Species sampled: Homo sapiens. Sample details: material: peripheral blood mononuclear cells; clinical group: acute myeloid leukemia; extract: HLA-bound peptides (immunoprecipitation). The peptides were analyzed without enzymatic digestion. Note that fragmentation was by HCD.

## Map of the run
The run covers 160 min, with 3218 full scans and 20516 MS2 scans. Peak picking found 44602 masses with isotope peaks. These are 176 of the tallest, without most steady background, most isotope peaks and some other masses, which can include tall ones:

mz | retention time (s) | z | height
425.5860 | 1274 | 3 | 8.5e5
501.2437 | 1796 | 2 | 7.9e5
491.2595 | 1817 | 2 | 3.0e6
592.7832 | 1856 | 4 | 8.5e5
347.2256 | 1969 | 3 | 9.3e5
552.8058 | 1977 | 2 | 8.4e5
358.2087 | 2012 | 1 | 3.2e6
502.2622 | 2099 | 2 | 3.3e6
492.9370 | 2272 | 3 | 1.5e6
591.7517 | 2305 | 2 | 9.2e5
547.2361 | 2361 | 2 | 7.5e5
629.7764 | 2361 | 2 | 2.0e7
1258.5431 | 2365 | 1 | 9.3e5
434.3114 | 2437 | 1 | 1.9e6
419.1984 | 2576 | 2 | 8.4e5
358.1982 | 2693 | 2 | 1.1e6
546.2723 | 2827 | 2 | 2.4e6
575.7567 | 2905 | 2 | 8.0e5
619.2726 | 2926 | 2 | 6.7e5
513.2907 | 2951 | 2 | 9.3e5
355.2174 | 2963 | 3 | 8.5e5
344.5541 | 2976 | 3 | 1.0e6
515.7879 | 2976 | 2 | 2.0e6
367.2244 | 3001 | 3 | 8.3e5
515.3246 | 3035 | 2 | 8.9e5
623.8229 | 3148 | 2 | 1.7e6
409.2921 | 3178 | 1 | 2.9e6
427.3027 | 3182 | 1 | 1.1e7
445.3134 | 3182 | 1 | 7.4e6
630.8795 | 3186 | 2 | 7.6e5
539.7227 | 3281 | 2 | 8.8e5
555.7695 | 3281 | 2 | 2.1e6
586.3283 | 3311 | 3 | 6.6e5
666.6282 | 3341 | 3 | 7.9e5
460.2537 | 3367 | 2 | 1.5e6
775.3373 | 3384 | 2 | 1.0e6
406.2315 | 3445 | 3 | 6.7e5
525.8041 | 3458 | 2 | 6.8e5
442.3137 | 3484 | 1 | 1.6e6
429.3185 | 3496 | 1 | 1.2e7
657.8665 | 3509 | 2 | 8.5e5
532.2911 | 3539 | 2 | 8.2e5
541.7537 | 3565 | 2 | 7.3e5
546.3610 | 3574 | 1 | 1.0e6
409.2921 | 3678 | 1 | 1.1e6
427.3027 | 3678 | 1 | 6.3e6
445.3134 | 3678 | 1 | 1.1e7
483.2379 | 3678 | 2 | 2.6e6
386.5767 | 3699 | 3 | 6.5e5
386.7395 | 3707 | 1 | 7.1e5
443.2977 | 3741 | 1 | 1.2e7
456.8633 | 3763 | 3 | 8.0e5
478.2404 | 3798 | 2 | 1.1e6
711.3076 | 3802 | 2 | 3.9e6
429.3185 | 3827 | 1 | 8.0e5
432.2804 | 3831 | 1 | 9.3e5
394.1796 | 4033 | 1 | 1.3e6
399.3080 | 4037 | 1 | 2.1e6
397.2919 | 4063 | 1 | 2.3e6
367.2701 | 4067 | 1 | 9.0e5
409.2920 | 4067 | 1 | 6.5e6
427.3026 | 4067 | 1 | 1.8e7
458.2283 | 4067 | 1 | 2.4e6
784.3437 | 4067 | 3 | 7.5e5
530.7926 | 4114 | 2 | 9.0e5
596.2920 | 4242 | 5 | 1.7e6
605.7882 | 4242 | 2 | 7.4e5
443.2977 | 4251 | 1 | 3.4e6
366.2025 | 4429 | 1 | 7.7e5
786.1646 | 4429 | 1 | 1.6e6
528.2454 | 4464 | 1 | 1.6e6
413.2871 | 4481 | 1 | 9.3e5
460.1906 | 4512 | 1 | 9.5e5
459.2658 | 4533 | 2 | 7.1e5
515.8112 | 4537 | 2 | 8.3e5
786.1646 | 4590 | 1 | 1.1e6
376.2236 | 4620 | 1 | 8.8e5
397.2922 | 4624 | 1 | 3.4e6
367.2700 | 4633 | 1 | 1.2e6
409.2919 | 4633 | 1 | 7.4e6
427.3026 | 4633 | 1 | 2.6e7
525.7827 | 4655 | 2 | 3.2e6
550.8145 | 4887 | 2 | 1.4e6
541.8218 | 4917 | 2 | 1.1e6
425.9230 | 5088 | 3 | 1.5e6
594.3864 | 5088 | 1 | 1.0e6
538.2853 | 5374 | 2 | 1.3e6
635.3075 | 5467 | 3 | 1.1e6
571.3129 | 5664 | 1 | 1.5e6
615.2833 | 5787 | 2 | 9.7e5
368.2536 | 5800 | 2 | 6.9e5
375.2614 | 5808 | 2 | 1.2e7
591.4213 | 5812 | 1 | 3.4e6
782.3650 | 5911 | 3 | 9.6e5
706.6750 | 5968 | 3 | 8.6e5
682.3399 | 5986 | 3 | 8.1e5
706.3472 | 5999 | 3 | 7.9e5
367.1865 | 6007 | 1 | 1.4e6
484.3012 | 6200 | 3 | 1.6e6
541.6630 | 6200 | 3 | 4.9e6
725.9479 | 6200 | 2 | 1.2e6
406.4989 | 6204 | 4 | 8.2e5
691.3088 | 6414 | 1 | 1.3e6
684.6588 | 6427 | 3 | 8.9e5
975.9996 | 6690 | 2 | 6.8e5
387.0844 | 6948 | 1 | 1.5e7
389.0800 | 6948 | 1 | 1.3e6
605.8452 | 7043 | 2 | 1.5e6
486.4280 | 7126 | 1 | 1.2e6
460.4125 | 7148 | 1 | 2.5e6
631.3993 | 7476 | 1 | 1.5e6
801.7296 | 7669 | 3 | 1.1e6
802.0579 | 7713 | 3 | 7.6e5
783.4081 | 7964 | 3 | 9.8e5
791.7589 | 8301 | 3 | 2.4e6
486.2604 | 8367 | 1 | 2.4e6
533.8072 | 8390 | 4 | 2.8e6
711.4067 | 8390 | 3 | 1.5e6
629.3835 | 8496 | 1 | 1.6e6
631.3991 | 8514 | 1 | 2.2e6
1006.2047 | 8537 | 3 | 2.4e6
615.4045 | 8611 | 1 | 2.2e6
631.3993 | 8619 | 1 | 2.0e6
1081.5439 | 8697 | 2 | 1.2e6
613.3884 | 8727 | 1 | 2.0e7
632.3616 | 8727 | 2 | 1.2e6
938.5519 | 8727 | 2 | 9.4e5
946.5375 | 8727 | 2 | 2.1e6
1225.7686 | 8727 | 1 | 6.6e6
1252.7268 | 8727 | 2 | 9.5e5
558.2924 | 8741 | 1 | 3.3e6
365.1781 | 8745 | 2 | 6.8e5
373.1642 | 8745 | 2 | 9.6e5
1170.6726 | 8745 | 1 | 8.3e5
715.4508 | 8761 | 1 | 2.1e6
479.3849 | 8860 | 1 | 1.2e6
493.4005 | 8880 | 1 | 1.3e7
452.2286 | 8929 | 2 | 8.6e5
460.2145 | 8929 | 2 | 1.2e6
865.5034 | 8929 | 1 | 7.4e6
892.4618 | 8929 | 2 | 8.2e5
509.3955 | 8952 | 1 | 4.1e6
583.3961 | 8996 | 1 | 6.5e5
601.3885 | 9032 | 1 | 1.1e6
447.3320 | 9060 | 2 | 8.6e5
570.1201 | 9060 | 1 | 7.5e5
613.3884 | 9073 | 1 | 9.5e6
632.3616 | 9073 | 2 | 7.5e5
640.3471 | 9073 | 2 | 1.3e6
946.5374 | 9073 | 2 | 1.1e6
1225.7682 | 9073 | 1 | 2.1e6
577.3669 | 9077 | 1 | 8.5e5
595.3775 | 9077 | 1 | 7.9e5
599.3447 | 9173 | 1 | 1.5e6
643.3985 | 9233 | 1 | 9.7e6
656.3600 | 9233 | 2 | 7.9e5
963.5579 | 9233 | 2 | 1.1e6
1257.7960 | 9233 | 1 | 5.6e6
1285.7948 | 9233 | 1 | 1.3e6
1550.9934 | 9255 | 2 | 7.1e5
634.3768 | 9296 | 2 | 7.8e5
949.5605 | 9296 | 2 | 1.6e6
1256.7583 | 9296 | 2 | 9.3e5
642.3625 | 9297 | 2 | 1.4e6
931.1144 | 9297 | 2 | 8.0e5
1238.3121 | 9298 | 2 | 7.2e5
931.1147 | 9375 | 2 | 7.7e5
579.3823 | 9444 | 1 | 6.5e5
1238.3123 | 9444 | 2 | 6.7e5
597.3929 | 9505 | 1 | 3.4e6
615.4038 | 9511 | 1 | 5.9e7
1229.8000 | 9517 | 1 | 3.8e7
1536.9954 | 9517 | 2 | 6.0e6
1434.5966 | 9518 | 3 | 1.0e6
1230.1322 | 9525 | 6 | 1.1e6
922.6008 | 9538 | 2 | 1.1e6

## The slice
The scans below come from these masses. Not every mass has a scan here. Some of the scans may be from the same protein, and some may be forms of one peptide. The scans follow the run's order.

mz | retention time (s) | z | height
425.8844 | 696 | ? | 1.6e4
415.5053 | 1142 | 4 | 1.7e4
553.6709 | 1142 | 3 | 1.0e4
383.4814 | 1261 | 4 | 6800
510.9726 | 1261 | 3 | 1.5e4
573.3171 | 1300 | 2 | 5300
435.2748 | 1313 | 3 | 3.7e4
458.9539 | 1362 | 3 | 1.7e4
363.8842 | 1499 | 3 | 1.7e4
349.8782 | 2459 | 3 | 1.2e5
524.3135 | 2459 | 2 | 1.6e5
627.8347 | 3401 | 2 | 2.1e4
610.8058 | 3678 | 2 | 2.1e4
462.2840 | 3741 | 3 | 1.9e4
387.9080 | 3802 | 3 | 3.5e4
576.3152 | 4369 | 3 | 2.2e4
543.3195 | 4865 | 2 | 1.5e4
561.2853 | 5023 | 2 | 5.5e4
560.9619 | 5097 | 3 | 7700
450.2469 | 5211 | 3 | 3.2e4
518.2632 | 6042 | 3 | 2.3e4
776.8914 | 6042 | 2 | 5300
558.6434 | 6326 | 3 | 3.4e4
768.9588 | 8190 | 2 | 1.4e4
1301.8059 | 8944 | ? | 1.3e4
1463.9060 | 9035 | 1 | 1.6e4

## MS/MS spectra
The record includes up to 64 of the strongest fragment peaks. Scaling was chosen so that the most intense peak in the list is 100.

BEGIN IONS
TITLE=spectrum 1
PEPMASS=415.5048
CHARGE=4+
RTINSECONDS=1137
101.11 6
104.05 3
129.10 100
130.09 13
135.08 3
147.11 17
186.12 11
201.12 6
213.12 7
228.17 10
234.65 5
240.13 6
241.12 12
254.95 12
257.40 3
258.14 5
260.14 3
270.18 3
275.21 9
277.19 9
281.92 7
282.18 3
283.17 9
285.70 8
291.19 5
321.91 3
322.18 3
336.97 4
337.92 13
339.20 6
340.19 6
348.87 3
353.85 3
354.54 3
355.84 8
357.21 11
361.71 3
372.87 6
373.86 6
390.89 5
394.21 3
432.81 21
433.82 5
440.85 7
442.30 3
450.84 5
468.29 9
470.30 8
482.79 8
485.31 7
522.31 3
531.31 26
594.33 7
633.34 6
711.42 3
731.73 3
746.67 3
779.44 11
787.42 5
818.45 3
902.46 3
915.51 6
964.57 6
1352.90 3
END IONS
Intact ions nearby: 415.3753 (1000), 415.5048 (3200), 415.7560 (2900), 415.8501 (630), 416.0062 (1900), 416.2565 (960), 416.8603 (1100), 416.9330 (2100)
Annotation:
  147.11 y_1
  275.21 y_2
  594.33 y_5
  361.71 y_6(2+)
  779.44 y_7
  964.57 y_9
  482.79 y_9(2+)
  531.31 y_10(2+)
  354.54 y_10(3+)
  258.14 b_2
  357.21 b_3
  485.31 b_4
  129.10 y_1-H2O
  130.09 y_1-NH3
  522.31 y_10-H2O(2+)
  240.13 b_2-H2O
  241.12 b_2-NH3
  339.20 b_3-H2O
  340.19 b_3-NH3
  234.65 b_4-NH3(2+)
  291.19 b_5-NH3(2+)
  101.11 a_1
  283.17 int(PGK)
  468.29 int(PGKGK)
  470.30 int(EVKL)
  104.05 imm M
Matches:
  KEVKLPGKGKSTMKK	firm
Protein: Heterochromatin protein 1-binding protein 3 (HP1BP3, Q5SSJ5)

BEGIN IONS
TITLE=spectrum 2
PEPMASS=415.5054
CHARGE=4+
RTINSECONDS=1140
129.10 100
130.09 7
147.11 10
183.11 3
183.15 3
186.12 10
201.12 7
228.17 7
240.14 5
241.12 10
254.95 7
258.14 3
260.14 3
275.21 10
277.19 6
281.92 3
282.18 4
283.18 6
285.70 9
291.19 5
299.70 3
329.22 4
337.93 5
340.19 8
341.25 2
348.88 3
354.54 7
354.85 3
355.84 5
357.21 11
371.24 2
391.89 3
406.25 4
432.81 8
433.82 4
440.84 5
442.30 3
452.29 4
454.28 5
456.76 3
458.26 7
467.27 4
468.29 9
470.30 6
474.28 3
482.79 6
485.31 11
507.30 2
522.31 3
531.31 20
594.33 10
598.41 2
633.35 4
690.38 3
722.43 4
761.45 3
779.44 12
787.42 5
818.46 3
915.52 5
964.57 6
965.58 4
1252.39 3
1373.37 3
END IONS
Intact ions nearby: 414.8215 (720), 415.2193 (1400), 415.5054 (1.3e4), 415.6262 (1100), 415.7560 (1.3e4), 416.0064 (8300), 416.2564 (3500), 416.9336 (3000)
The same precursor as scan 1 and at about the same time. Recurring here: that scan's y_1, y_2, y_5, y_7, y_9, y_9(2+), y_10(2+) and y_10(3+).
Annotation:
  147.11 y_1
  275.21 y_2
  406.25 y_3
  507.30 y_4
  594.33 y_5
  722.43 y_6
  779.44 y_7
  454.28 y_8(2+)
  964.57 y_9
  482.79 y_9(2+)
  531.31 y_10(2+)
  354.54 y_10(3+)
  258.14 b_2
  357.21 b_3
  485.31 b_4
  299.70 b_5(2+)
  129.10 y_1-H2O
  130.09 y_1-NH3
  761.45 y_7-H2O
  522.31 y_10-H2O(2+)
  240.14 b_2-H2O
  241.12 b_2-NH3
  340.19 b_3-NH3
  468.29 b_4-NH3
  291.19 b_5-NH3(2+)
  329.22 a_3
  283.18 int(PGK)
  341.25 int(VKL)
  371.24 int(GKGK)
  470.30 int(EVKL)
Matches:
  KEVKLPGKGKSTMKK	firm
Protein: Heterochromatin protein 1-binding protein 3 (HP1BP3, Q5SSJ5)

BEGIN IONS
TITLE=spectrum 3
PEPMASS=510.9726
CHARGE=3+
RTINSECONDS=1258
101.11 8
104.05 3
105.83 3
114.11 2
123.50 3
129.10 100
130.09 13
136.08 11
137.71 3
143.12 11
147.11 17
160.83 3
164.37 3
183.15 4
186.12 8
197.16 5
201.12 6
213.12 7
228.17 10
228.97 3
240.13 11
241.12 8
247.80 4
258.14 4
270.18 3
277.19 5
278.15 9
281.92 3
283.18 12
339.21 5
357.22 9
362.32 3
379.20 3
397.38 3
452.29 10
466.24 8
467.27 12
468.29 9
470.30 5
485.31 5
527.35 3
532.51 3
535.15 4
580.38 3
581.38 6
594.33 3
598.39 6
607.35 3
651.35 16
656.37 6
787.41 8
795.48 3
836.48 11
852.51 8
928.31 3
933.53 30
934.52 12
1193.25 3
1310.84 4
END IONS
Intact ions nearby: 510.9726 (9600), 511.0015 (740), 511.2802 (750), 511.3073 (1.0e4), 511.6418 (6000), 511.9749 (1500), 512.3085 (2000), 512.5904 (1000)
Against scan 1, this peptide measures about 128.09 Da lighter. The peaks in common include scan 1's b_2, b_3, b_4 and y_1. Moved by the same mass, divided by the ion's charge: scan 1's y_5 to 466.24 (y_4 here), y_7 to 651.35 (y_6 here), y_9 to 836.48 (y_8 here), y_10(2+) to 467.27 (y_9(2+) here).
Annotation:
  147.11 y_1
  278.15 y_2
  379.20 y_3
  466.24 y_4
  594.33 y_5
  651.35 y_6
  836.48 y_8
  933.53 y_9
  467.27 y_9(2+)
  258.14 b_2
  357.22 b_3
  485.31 b_4
  598.39 b_5
  129.10 y_1-H2O
  130.09 y_1-NH3
  240.13 b_2-H2O
  241.12 b_2-NH3
  339.21 b_3-H2O
  468.29 b_4-NH3
  580.38 b_5-H2O
  581.38 b_5-NH3
  101.11 a_1
  186.12 int(GK)
  228.17 int(VK)
  283.18 int(PGK)
  470.30 int(EVKL)
  104.05 imm M
Matches:
  KEVKLPGKGKSTMK	firm
Protein: Heterochromatin protein 1-binding protein 3 (HP1BP3, Q5SSJ5)

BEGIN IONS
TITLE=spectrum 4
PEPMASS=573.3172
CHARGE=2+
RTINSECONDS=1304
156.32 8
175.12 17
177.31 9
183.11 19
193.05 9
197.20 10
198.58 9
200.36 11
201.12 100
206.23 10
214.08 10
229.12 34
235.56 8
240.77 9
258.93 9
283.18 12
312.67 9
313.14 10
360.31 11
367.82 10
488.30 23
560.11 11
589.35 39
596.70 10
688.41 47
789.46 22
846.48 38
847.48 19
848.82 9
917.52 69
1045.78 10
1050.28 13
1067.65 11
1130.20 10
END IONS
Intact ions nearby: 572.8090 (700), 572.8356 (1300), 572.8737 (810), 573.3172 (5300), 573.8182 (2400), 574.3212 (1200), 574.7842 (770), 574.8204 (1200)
Annotation:
  175.12 y_1
  488.30 y_4
  589.35 y_5
  688.41 y_6
  789.46 y_7
  846.48 y_8
  917.52 y_9
  229.12 b_2
  201.12 a_2
Matches:
  EVAGTVTGQKR	firm
Protein: N(6)-adenosine-methyltransferase catalytic subunit METTL3 (METTL3, Q86U44)

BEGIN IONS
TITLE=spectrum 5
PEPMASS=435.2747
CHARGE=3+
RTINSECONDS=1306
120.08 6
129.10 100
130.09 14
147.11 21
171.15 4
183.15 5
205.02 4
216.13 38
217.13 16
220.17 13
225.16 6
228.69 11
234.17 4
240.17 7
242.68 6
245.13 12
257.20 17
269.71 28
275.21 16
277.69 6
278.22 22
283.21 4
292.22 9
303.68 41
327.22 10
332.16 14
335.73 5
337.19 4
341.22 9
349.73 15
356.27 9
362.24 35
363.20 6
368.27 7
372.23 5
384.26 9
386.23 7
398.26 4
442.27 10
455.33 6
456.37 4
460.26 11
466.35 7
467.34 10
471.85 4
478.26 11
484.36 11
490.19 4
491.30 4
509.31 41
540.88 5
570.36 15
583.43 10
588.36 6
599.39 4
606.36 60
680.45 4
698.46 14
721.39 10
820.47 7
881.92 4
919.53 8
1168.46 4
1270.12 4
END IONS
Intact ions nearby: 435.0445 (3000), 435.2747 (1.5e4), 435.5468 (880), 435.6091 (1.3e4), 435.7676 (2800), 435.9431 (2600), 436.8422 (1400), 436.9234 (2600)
Annotation:
  147.11 y_1
  275.21 y_2
  362.24 y_3
  509.31 y_4
  606.36 y_5
  303.68 y_5(2+)
  721.39 y_6
  919.53 y_8
  588.36 y_10(2+)
  257.20 b_2
  129.10 b_2(2+)
  484.36 b_4
  242.68 b_4(2+)
  583.43 b_5
  292.22 b_5(2+)
  698.46 b_6
  349.73 b_6(2+)
  398.26 b_7(2+)
  130.09 y_1-NH3
  491.30 y_4-H2O
  240.17 b_2-NH3
  368.27 b_3-NH3
  466.35 b_4-H2O
  467.34 b_4-NH3
  234.17 b_4-NH3(2+)
  283.21 b_5-H2O(2+)
  680.45 b_6-H2O
  341.22 b_6-NH3(2+)
  216.13 int(SK)
  217.13 int(PF-CO)
  245.13 int(PF)
  332.16 int(PFS)
  356.27 int(KKV)
  363.20 int(FSK)
  442.27 int(KVVD)
  455.33 int(KKVV)
  460.26 int(PFSK)
  120.08 imm F
Matches:
  KKKVVDPFSKK	firm
Protein: Small ribosomal subunit protein eS1 (RPS3A, P61247)

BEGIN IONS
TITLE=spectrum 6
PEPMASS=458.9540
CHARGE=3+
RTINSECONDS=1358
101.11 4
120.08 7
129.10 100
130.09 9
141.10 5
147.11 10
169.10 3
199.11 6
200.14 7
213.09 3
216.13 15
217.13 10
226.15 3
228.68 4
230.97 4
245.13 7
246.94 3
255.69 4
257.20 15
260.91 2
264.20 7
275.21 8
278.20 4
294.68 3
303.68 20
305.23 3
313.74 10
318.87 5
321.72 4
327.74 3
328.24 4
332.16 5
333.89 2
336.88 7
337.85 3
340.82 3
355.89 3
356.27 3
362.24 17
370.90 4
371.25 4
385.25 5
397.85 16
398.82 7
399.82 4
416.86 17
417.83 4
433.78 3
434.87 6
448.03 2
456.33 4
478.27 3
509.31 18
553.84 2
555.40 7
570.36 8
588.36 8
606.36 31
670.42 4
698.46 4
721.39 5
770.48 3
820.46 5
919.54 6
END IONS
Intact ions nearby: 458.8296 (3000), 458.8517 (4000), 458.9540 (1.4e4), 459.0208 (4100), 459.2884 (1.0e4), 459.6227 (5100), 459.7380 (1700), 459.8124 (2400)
Against scan 5, this peptide measures about 71.04 Da heavier. Recurring here: that scan's y_2, y_3, y_4, y_5, y_5(2+), y_6, y_8 and y_10(2+). Moved by the same mass, divided by the ion's charge: that scan's b_2 to 328.24 (b_3 here), b_4 to 555.40 (b_5 here), b_4(2+) to 278.20 (b_5(2+) here), b_5(2+) to 327.74 (b_6(2+) here), b_6(2+) to 385.25 (b_7(2+) here).
Annotation:
  147.11 y_1
  275.21 y_2
  362.24 y_3
  509.31 y_4
  606.36 y_5
  303.68 y_5(2+)
  721.39 y_6
  820.46 y_7
  919.54 y_8
  588.36 y_10(2+)
  200.14 b_2
  328.24 b_3
  456.33 b_4
  555.40 b_5
  278.20 b_5(2+)
  327.74 b_6(2+)
  385.25 b_7(2+)
  433.78 b_8(2+)
  129.10 y_1-H2O
  130.09 y_1-NH3
  257.20 y_2-H2O
  294.68 y_5-H2O(2+)
  332.16 int(PFS)
  356.27 int(KKV)
  101.11 imm K
  120.08 imm F
Matches:
  AKKKVVDPFSKK	firm
Protein: Small ribosomal subunit protein eS1 (RPS3A, P61247)

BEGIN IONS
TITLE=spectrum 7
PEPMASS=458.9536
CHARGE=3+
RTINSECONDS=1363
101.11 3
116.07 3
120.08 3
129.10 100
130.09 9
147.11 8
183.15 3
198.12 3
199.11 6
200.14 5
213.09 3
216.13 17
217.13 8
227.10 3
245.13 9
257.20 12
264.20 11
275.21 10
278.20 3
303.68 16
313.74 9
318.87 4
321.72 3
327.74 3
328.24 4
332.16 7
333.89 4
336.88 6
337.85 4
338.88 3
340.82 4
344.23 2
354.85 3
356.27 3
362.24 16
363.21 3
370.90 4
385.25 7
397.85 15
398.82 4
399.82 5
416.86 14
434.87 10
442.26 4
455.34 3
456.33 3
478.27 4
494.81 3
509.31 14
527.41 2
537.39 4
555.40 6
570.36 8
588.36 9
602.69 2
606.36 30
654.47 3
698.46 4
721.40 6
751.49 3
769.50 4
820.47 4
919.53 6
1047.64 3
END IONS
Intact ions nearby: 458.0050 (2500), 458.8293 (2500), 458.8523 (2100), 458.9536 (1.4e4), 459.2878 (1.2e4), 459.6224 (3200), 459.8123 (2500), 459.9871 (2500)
Same precursor as scan 6 and at about the same time. Recurring here: scan 6's y_3, y_4, y_5, y_5(2+), y_6, y_7, y_8 and y_10(2+).
Annotation:
  147.11 y_1
  275.21 y_2
  362.24 y_3
  509.31 y_4
  606.36 y_5
  303.68 y_5(2+)
  721.40 y_6
  820.47 y_7
  919.53 y_8
  1047.64 y_9
  588.36 y_10(2+)
  200.14 b_2
  328.24 b_3
  456.33 b_4
  555.40 b_5
  278.20 b_5(2+)
  654.47 b_6
  327.74 b_6(2+)
  769.50 b_7
  385.25 b_7(2+)
  129.10 y_1-H2O
  130.09 y_1-NH3
  257.20 y_2-H2O
  344.23 y_3-H2O
  537.39 b_5-H2O
  751.49 b_7-H2O
  527.41 a_5
  332.16 int(PFS)
  356.27 int(KKV)
  363.21 int(FSK)
  455.34 int(KKVV)
  101.11 imm K
  120.08 imm F
Matches:
  AKKKVVDPFSKK	firm
Protein: Small ribosomal subunit protein eS1 (RPS3A, P61247)

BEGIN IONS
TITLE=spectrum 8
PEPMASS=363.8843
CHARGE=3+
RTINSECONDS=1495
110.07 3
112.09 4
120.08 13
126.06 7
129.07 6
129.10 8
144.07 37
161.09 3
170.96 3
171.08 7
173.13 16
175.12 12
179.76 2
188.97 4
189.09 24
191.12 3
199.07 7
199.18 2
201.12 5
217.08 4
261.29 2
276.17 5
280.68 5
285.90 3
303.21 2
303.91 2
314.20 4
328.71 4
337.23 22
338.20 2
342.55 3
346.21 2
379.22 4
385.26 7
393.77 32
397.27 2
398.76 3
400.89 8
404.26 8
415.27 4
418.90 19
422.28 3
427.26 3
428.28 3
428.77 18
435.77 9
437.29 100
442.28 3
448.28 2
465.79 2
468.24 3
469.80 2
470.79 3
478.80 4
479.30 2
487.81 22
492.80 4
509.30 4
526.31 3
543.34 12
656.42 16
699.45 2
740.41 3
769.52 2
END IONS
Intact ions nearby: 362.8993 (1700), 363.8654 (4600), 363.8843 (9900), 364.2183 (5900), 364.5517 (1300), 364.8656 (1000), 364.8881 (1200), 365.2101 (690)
Annotation:
  175.12 y_1
  276.17 y_2
  404.26 y_3
  280.68 y_4(2+)
  337.23 y_5(2+)
  393.77 y_6(2+)
  437.29 y_7(2+)
  487.81 y_8(2+)
  217.08 b_2
  543.34 y_4-NH3
  656.42 y_5-NH3
  328.71 y_5-NH3(2+)
  385.26 y_6-NH3(2+)
  428.28 y_7-H2O(2+)
  428.77 y_7-NH3(2+)
  478.80 y_8-H2O(2+)
  479.30 y_8-NH3(2+)
  199.07 b_2-H2O
  189.09 a_2
  173.13 int(SL-CO)
  201.12 int(SL)
  112.09 imm R-NH3
Matches:
  DTSLIRKTR	firm
Protein: Renin receptor (ATP6AP2, O75787)

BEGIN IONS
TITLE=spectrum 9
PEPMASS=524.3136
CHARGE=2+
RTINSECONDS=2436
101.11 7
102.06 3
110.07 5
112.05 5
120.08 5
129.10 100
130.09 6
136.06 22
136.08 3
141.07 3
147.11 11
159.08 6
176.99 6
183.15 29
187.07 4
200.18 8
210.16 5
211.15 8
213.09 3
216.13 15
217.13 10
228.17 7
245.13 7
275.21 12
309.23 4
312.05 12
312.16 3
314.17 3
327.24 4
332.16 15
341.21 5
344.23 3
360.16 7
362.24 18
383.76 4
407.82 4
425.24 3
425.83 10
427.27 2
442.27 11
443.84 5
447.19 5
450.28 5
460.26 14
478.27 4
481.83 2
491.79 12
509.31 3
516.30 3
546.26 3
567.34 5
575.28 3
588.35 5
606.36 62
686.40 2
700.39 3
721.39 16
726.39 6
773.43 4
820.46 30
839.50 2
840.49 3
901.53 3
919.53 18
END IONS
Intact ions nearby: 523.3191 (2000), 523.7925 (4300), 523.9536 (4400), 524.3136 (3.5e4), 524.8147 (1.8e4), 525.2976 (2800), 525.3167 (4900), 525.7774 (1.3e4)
Relative to scan 5, the neutral mass is about 256.19 Da lighter. The peaks in common include scan 5's y_1, y_2, y_3, y_4, y_5, y_6 and y_8. Moved by the same mass: that scan's b_4 to 228.17 (b_2 here), b_5 to 327.24 (b_3 here), b_6 to 442.27 (b_4 here).
Annotation:
  147.11 y_1
  275.21 y_2
  362.24 y_3
  509.31 y_4
  606.36 y_5
  721.39 y_6
  820.46 y_7
  919.53 y_8
  228.17 b_2
  327.24 b_3
  442.27 b_4
  686.40 b_6
  773.43 b_7
  901.53 b_8
  129.10 y_1-H2O
  130.09 y_1-NH3
  344.23 y_3-H2O
  588.35 y_5-H2O
  210.16 b_2-H2O
  211.15 b_2-NH3
  309.23 b_3-H2O
  425.24 b_4-NH3
  101.11 a_1
  200.18 a_2
  213.09 int(DP)
  216.13 int(SK)
  217.13 int(PF-CO)
  245.13 int(PF)
  312.16 int(VDP)
  314.17 int(VVD)
  332.16 int(PFS)
  360.16 int(DPF)
  447.19 int(DPFS)
  460.26 int(PFSK)
  120.08 imm F
Matches:
  KVVDPFSKK	firm
Protein: Small ribosomal subunit protein eS1 (RPS3A, P61247)

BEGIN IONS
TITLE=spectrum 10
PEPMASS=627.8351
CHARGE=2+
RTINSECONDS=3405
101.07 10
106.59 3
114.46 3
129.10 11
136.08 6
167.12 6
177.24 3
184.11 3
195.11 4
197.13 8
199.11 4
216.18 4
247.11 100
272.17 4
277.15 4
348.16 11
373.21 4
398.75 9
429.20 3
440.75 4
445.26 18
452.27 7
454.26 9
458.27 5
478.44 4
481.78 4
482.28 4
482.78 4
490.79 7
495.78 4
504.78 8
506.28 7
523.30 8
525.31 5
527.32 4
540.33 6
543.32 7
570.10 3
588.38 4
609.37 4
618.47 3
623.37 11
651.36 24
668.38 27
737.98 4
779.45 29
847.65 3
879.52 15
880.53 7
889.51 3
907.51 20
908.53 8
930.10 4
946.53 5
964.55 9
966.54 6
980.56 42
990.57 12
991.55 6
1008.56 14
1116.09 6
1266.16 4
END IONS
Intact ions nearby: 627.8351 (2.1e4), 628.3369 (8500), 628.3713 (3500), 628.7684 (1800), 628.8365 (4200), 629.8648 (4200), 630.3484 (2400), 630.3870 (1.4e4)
Annotation:
  247.11 y_2
  348.16 y_3
  452.27 b_4
  523.30 b_5
  651.36 b_6
  779.45 b_7
  907.51 b_8
  454.26 b_8(2+)
  1008.56 b_9
  504.78 b_9(2+)
  506.28 b_5-NH3
  445.26 b_8-H2O(2+)
  495.78 b_9-H2O(2+)
  197.13 a_2
  879.52 a_8
  199.11 int(TP)
  101.07 imm Q
Matches:
  (-17.03)-QLARAQKQTPM	firm
Protein: Heterochromatin protein 1-binding protein 3 (HP1BP3, Q5SSJ5)

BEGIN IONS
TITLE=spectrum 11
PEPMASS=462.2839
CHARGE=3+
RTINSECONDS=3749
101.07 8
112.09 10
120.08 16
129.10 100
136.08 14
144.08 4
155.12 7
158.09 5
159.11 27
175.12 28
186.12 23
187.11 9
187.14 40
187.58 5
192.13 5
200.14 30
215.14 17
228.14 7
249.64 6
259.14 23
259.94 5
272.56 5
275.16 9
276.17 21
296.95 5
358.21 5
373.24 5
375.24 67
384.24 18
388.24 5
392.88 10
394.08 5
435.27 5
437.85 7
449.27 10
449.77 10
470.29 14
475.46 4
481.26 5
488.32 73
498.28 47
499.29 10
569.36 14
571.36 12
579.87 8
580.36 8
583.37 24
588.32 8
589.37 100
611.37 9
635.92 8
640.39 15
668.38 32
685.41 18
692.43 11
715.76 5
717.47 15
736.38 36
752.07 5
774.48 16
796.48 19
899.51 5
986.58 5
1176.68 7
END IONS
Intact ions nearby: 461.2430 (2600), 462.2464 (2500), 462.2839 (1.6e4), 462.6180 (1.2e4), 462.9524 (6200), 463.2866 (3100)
Annotation:
  175.12 y_1
  276.17 y_2
  375.24 y_3
  488.32 y_4
  589.37 y_5
  717.47 y_6
  774.48 y_7
  228.14 b_2
  384.24 b_3
  498.28 b_4
  249.64 b_4(2+)
  611.37 b_5
  668.38 b_6
  796.48 b_7
  449.27 b_8(2+)
  158.09 y_1-NH3
  259.14 y_2-NH3
  358.21 y_3-NH3
  571.36 y_5-H2O
  481.26 b_4-NH3
  200.14 a_2
  470.29 a_4
  583.37 a_5
  640.39 a_6
  186.12 int(GK)
  187.14 int(TL-CO)
  215.14 int(TL)
  112.09 imm R-NH3
  449.77 b_8(2+) iso1
Matches:
  NIRNIGKTLVTR	firm
Protein: Small ribosomal subunit protein eS1 (RPS3A, P61247)

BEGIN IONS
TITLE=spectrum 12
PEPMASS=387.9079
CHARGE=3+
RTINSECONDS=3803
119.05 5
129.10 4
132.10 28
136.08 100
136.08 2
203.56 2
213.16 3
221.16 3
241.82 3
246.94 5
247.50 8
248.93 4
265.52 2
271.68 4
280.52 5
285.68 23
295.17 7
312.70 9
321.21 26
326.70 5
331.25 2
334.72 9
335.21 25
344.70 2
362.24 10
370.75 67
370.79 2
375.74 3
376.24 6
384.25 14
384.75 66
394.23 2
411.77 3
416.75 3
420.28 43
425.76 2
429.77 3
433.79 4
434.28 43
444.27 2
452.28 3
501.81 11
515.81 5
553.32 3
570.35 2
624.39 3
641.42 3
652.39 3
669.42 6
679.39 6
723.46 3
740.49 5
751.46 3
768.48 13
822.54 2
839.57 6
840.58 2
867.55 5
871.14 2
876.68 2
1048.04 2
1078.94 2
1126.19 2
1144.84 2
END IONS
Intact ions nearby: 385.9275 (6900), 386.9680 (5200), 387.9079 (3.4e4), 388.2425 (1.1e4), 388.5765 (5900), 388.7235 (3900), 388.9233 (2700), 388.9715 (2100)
Annotation:
  132.10 y_1
  295.17 y_2
  394.23 y_3
  221.16 b_3(2+)
  570.35 b_4
  285.68 b_4(2+)
  669.42 b_5
  335.21 b_5(2+)
  768.48 b_6
  384.75 b_6(2+)
  867.55 b_7
  434.28 b_7(2+)
  515.81 b_8(2+)
  416.75 y_7-NH3(2+)
  553.32 b_4-NH3
  652.39 b_5-NH3
  326.70 b_5-NH3(2+)
  751.46 b_6-NH3
  375.74 b_6-H2O(2+)
  376.24 b_6-NH3(2+)
  425.76 b_7-NH3(2+)
  641.42 a_5
  740.49 a_6
  136.08 imm Y
Matches:
  RRKEVVVYL	firm
Protein: Nuclear pore complex protein Nup98-Nup96 (NUP98, P52948)

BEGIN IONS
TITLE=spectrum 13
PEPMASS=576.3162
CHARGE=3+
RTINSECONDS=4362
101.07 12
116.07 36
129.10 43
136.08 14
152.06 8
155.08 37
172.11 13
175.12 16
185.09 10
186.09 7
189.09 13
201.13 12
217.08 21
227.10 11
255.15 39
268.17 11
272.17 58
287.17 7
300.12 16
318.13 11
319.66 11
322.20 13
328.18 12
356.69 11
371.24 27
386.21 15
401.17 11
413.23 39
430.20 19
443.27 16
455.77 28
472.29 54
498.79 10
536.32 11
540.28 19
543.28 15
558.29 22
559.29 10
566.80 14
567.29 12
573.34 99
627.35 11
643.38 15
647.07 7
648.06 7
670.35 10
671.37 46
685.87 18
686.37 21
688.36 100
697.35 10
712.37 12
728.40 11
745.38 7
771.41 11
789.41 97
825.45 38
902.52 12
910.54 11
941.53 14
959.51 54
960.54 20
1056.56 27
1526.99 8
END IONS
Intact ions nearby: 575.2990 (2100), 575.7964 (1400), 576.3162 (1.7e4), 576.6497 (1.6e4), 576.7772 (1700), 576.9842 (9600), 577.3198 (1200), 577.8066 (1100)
Annotation: -
Matches: no reliable match

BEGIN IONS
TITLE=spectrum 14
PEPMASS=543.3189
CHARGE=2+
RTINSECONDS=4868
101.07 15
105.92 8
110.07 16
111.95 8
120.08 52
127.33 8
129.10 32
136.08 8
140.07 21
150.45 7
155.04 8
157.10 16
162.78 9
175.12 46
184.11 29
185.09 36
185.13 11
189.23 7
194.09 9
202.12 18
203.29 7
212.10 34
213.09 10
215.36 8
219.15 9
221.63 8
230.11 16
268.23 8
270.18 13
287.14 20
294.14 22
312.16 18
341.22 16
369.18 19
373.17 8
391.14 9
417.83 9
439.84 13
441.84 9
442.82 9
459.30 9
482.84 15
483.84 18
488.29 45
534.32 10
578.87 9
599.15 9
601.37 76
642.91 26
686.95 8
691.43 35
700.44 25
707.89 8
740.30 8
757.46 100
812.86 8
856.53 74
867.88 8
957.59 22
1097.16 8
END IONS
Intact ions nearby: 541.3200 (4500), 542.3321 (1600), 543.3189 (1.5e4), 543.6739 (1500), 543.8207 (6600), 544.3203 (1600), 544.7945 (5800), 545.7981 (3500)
Annotation:
  175.12 y_1
  488.29 y_4
  601.37 y_5
  700.44 y_6
  757.46 y_7
  856.53 y_8
  230.11 b_2
  287.14 y_2-NH3
  212.10 b_2-H2O
  213.09 b_2-NH3
  312.16 b_3-NH3
  369.18 b_4-NH3
  101.07 a_1
  202.12 a_2
  534.32 prec-H2O(2+)
  129.10 int(VG-CO)
  157.10 int(VG)
  185.13 int(IA)
  270.18 int(GVI)
  341.22 int(GVIA)
Matches:
  QTVGVIAIER	firm
Protein: WD repeat-containing protein 11 (WDR11, Q9BZH6)

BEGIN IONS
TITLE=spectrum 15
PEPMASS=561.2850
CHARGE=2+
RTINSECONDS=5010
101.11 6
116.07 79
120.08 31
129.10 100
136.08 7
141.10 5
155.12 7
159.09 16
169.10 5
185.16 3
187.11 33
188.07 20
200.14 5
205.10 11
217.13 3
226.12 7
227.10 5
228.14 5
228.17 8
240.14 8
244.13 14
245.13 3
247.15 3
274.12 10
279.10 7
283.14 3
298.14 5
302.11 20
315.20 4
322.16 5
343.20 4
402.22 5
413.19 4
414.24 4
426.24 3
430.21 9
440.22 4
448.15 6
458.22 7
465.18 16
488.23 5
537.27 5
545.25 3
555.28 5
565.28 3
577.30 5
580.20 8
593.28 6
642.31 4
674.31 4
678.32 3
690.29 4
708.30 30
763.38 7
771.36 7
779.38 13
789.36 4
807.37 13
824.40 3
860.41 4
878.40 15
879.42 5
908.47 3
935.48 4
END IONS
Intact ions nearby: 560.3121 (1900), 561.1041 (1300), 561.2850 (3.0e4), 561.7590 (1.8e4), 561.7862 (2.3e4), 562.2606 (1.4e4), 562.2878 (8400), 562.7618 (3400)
Annotation:
  116.07 y_1
  187.11 y_2
  315.20 y_3
  244.13 b_2
  430.21 b_3
  593.28 b_4
  708.30 b_5
  807.37 b_6
  169.10 y_2-H2O
  488.23 y_8-H2O(2+)
  226.12 b_2-H2O
  227.10 b_2-NH3
  413.19 b_3-NH3
  690.29 b_5-H2O
  789.36 b_6-H2O
  101.11 a_1
  402.22 a_3
  565.28 a_4
  779.38 a_6
  343.20 int(DVK)
  414.24 int(DVKA)
  465.18 int(DWY)
  580.20 int(DWYD)
  136.08 imm Y
  159.09 imm W
Matches:
  KDWYDVKAP	firm
Protein: Small ribosomal subunit protein eS1 (RPS3A, P61247)

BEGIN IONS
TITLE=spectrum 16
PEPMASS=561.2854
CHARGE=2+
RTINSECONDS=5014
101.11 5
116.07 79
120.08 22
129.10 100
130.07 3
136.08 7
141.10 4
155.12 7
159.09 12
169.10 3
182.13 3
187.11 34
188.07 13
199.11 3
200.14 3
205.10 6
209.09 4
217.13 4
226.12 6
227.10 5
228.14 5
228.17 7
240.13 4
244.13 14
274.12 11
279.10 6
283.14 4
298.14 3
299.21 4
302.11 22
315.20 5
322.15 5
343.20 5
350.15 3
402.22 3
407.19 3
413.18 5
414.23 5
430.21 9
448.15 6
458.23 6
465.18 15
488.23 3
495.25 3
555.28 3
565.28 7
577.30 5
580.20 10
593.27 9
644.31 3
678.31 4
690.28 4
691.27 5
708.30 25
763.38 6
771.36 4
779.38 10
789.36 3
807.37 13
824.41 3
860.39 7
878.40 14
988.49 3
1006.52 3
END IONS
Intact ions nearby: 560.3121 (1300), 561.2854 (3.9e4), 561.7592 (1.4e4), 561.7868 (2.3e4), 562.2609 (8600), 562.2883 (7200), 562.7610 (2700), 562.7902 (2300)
The same precursor as scan 15 and at about the same time. The peaks in common include that scan's b_2, b_3, b_4, b_5, b_6, y_1, y_2 and y_3.
Annotation:
  116.07 y_1
  187.11 y_2
  315.20 y_3
  244.13 b_2
  430.21 b_3
  593.27 b_4
  708.30 b_5
  807.37 b_6
  169.10 y_2-H2O
  488.23 y_8-H2O(2+)
  226.12 b_2-H2O
  227.10 b_2-NH3
  413.18 b_3-NH3
  690.28 b_5-H2O
  691.27 b_5-NH3
  789.36 b_6-H2O
  988.49 b_8-H2O
  495.25 b_8-NH3(2+)
  101.11 a_1
  402.22 a_3
  565.28 a_4
  779.38 a_6
  200.14 int(KA)
  228.17 int(VK)
  274.12 int(DW-CO)
  279.10 int(YD)
  299.21 int(VKA)
  302.11 int(DW)
  322.15 int(WY-CO)
  343.20 int(DVK)
  350.15 int(WY)
  414.23 int(DVKA)
  465.18 int(DWY)
  580.20 int(DWYD)
  136.08 imm Y
  159.09 imm W
Matches:
  KDWYDVKAP	firm
Protein: Small ribosomal subunit protein eS1 (RPS3A, P61247)

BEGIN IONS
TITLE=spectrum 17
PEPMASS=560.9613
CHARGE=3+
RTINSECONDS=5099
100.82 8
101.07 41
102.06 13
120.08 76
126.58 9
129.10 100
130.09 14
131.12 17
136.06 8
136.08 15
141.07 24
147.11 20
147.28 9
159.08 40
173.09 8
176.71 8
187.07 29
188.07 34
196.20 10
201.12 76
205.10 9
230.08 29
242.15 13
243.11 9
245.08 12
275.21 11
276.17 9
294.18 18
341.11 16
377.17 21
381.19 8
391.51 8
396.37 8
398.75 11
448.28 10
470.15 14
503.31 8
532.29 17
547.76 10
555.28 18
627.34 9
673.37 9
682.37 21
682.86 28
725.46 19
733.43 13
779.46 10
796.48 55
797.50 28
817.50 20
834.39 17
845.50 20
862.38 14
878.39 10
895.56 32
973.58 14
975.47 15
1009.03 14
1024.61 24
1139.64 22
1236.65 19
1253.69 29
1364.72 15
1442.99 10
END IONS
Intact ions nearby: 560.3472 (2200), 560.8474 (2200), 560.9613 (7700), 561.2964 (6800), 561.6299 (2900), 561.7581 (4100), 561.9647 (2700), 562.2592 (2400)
Annotation:
  147.11 y_1
  294.18 y_2
  725.46 y_5
  796.48 y_6
  398.75 y_6(2+)
  895.56 y_7
  448.28 y_7(2+)
  1024.61 y_8
  1139.64 y_9
  1253.69 y_10
  627.34 y_10(2+)
  187.07 b_2
  129.10 y_1-H2O
  130.09 y_1-NH3
  779.46 y_6-NH3
  1236.65 y_10-NH3
  1364.72 y_11-NH3
  682.37 y_11-H2O(2+)
  682.86 y_11-NH3(2+)
  159.08 a_2
  555.28 prec-NH3(3+)
  230.08 int(ND)
  242.15 int(LQ)
  243.11 int(QN)
  245.08 int(DE)
  503.31 int(AFRK)
  101.07 imm Q
  102.06 imm E
  120.08 imm F
Matches:
  ADLQNDEVAFRKFK	firm
Protein: Small ribosomal subunit protein eS1 (RPS3A, P61247)

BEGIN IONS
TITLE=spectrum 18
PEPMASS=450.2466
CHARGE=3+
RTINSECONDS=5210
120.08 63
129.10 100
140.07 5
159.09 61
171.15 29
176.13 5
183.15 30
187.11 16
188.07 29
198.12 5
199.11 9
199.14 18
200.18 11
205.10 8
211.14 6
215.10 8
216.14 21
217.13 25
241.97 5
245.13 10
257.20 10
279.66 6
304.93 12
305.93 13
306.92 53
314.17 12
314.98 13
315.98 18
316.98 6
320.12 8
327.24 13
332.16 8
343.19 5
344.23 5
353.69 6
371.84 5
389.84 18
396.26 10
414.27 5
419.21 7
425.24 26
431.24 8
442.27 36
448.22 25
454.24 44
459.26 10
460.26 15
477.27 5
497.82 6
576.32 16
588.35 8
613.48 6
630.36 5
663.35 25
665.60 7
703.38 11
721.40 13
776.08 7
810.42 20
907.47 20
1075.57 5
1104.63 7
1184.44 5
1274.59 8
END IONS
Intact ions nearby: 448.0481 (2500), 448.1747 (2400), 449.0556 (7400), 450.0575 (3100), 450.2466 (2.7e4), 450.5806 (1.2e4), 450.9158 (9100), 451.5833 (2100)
Compared with scan 9, the neutral mass is about 301.11 Da heavier. Shared peaks include scan 9's b_3 and b_4. Moved by the same mass: that scan's y_1 to 448.22 (y_3 here), y_2 to 576.32 (y_4 here), y_3 to 663.35 (y_5 here), y_4 to 810.42 (y_6 here), y_5 to 907.47 (y_7 here).
Annotation:
  205.10 y_1
  320.12 y_2
  448.22 y_3
  576.32 y_4
  663.35 y_5
  810.42 y_6
  907.47 y_7
  454.24 y_7(2+)
  327.24 b_3
  442.27 b_4
  211.14 b_2-NH3
  425.24 b_4-NH3
  200.18 a_2
  414.27 a_4
  314.17 int(VVD)
  332.16 int(PFS)
  344.23 int(SKK)
  459.26 int(SKKD)
  460.26 int(PFSK)
  703.38 int(PFSKKD)
  120.08 imm F
  159.09 imm W
Matches:
  KVVDPFSKKDW	firm
Protein: Small ribosomal subunit protein eS1 (RPS3A, P61247)

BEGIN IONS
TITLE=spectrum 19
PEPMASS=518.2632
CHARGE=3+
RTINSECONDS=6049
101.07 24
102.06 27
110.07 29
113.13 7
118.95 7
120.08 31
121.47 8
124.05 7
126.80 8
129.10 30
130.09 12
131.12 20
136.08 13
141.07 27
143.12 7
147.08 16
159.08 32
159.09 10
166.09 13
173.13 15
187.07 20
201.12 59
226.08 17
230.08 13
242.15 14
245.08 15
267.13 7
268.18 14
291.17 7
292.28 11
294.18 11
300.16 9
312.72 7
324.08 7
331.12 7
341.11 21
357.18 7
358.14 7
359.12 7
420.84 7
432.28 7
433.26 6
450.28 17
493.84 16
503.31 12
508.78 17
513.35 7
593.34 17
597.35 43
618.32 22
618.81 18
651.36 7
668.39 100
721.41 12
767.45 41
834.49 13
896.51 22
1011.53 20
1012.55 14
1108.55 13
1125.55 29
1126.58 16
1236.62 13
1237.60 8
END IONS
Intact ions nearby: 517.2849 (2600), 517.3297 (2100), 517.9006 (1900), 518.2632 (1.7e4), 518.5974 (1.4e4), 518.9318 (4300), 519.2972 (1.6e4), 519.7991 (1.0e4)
Compared with scan 17, the neutral mass is about 128.09 Da lighter. Recurring here: that scan's b_2. Moved by the same mass: that scan's y_2 to 166.09 (y_1 here), y_5 to 597.35 (y_4 here), y_6 to 668.39 (y_5 here), y_7 to 767.45 (y_6 here), y_8 to 896.51 (y_7 here).
Annotation:
  166.09 y_1
  294.18 y_2
  450.28 y_3
  597.35 y_4
  668.39 y_5
  767.45 y_6
  896.51 y_7
  1011.53 y_8
  1125.55 y_9
  187.07 b_2
  300.16 b_3
  433.26 y_3-NH3
  651.36 y_5-NH3
  1108.55 y_9-NH3
  1236.62 y_10-NH3
  618.32 y_10-H2O(2+)
  618.81 y_10-NH3(2+)
  159.08 a_2
  230.08 int(ND)
  242.15 int(LQ)
  245.08 int(DE)
  341.11 int(NDE-H2O)
  357.18 int(DLQ)
  359.12 int(NDE)
  503.31 int(AFRK)
  101.07 imm Q
  102.06 imm E
  120.08 imm F
Matches:
  ADLQNDEVAFRKF	firm
Protein: Small ribosomal subunit protein eS1 (RPS3A, P61247)

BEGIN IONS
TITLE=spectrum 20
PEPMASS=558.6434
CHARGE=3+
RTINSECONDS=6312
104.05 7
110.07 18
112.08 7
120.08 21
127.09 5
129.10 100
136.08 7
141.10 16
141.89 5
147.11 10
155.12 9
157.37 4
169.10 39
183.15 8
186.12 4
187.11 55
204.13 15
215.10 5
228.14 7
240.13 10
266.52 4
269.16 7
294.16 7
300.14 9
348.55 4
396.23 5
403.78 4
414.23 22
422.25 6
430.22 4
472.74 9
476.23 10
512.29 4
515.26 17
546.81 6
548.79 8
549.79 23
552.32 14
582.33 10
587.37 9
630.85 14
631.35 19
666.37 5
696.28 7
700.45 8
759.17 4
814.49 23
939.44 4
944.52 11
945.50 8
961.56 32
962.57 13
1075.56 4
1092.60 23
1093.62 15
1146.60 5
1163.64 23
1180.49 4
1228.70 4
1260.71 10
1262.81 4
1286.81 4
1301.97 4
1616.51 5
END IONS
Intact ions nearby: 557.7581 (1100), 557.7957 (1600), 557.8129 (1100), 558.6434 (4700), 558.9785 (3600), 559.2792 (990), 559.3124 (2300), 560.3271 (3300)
Annotation:
  147.11 y_1
  204.13 y_2
  587.37 y_5
  700.45 y_6
  814.49 y_7
  961.56 y_8
  1092.60 y_9
  546.81 y_9(2+)
  1163.64 y_10
  1260.71 y_11
  630.85 y_11(2+)
  666.37 y_12(2+)
  215.10 b_2
  414.23 b_4
  582.33 b_6
  129.10 y_1-H2O
  186.12 y_2-H2O
  944.52 y_8-NH3
  1075.56 y_9-NH3
  1146.60 y_10-NH3
  396.23 b_4-H2O
  187.11 a_2
  141.10 int(AP-CO)
  169.10 int(AP)
  228.14 int(NI)
  240.13 int(APA)
  300.14 int(PAM)
  104.05 imm M
  120.08 imm F
  631.35 y_11(2+) iso1
Matches:
  DVKAPAMFNIRNIGK	firm
Protein: Small ribosomal subunit protein eS1 (RPS3A, P61247)

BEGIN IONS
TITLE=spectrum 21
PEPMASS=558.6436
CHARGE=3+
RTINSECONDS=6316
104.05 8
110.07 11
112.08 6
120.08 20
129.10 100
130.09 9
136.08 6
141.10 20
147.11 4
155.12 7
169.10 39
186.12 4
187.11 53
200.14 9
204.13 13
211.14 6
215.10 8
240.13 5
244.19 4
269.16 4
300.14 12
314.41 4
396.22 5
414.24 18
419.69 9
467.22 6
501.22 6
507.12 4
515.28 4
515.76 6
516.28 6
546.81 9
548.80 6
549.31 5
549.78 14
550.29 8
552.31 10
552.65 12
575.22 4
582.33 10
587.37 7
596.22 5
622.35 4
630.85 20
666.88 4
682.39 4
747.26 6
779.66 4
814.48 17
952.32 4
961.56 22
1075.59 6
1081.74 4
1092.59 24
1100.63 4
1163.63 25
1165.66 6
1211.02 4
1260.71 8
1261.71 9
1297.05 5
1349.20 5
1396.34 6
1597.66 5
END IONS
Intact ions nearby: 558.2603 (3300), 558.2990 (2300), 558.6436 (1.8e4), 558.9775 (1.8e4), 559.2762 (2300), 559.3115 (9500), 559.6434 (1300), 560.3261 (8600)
Same precursor as scan 20 and at about the same time. Recurring here: that scan's y_5, y_7, y_8, y_9, y_9(2+), y_10, y_11 and y_11(2+).
Annotation:
  147.11 y_1
  204.13 y_2
  587.37 y_5
  814.48 y_7
  961.56 y_8
  1092.59 y_9
  546.81 y_9(2+)
  1163.63 y_10
  1260.71 y_11
  630.85 y_11(2+)
  215.10 b_2
  414.24 b_4
  582.33 b_6
  129.10 y_1-H2O
  130.09 y_1-NH3
  186.12 y_2-H2O
  1075.59 y_9-NH3
  396.22 b_4-H2O
  187.11 a_2
  552.65 prec-H2O(3+)
  141.10 int(AP-CO)
  169.10 int(AP)
  200.14 int(KA)
  240.13 int(APA)
  300.14 int(PAM)
  104.05 imm M
  120.08 imm F
  1261.71 y_11 iso1
Matches:
  DVKAPAMFNIRNIGK	firm
Protein: Small ribosomal subunit protein eS1 (RPS3A, P61247)

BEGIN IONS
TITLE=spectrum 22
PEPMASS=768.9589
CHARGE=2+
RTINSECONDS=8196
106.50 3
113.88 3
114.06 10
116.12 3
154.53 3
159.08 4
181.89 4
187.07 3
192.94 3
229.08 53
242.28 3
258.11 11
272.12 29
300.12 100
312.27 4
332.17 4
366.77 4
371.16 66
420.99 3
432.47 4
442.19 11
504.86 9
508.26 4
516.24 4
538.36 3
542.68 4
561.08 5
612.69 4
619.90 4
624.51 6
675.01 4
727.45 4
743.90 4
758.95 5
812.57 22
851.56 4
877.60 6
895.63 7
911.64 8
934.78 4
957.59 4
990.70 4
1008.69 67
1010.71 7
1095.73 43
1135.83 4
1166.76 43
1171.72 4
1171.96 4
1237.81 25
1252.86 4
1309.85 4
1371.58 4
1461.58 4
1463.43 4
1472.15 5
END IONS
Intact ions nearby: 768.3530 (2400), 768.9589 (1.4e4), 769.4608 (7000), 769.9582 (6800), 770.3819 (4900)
Annotation:
  812.57 y_7
  911.64 y_8
  1008.69 y_9
  504.86 y_9(2+)
  1095.73 y_10
  1166.76 y_11
  1237.81 y_12
  114.06 b_1
  229.08 b_2
  300.12 b_3
  371.16 b_4
  442.19 b_5
  272.12 a_3
  159.08 int(AS)
  187.07 int(DA)
  258.11 int(DAA)
Matches:
  (+42.01)-ADAAASPVGKRLLLL	firm
Protein: Lysine-specific demethylase 3B (KDM3B, Q7LBC6)

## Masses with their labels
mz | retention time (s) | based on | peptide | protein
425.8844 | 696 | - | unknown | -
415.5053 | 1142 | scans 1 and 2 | KEVKLPGKGKSTMKK | HP1BP3
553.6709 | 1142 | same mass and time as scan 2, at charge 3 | KEVKLPGKGKSTMKK | HP1BP3
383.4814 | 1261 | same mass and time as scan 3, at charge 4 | KEVKLPGKGKSTMK | HP1BP3
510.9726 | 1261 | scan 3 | KEVKLPGKGKSTMK | HP1BP3
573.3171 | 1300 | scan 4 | EVAGTVTGQKR | METTL3
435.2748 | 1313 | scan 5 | KKKVVDPFSKK | RPS3A
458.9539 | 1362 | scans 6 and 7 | AKKKVVDPFSKK | RPS3A
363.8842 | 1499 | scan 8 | DTSLIRKTR | ATP6AP2
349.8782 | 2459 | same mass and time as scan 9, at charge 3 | KVVDPFSKK | RPS3A
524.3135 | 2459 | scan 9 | KVVDPFSKK | RPS3A
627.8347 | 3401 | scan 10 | (-17.03)-QLARAQKQTPM | HP1BP3
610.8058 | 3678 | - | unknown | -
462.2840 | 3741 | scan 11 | NIRNIGKTLVTR | RPS3A
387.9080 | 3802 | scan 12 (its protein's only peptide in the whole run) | RRKEVVVYL | NUP98 (rests on one peptide)
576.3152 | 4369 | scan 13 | unknown | -
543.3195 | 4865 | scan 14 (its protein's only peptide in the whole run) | QTVGVIAIER | WDR11 (rests on one peptide)
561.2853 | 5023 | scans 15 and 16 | KDWYDVKAP | RPS3A
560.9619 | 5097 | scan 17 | ADLQNDEVAFRKFK | RPS3A
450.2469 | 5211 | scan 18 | KVVDPFSKKDW | RPS3A
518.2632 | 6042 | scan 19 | ADLQNDEVAFRKF | RPS3A
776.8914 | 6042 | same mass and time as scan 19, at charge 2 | ADLQNDEVAFRKF | RPS3A
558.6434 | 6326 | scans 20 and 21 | DVKAPAMFNIRNIGK | RPS3A
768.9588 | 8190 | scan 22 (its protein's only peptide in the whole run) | (+42.01)-ADAAASPVGKRLLLL | KDM3B (rests on one peptide)
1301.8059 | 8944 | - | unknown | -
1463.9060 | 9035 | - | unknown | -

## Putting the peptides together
- Scans 1, 2, 3 and 10: 3 peptides of Heterochromatin protein 1-binding protein 3 (HP1BP3, Q5SSJ5). These scans cover residues 143-153 and 533-547 of its 553 residues.
- Scans 5, 6, 7, 9, 11, 15, 16, 17, 18, 19, 20 and 21: 9 peptides of Small ribosomal subunit protein eS1 (RPS3A, P61247). These scans cover residues 17-51 and 72-85 of its 264 residues.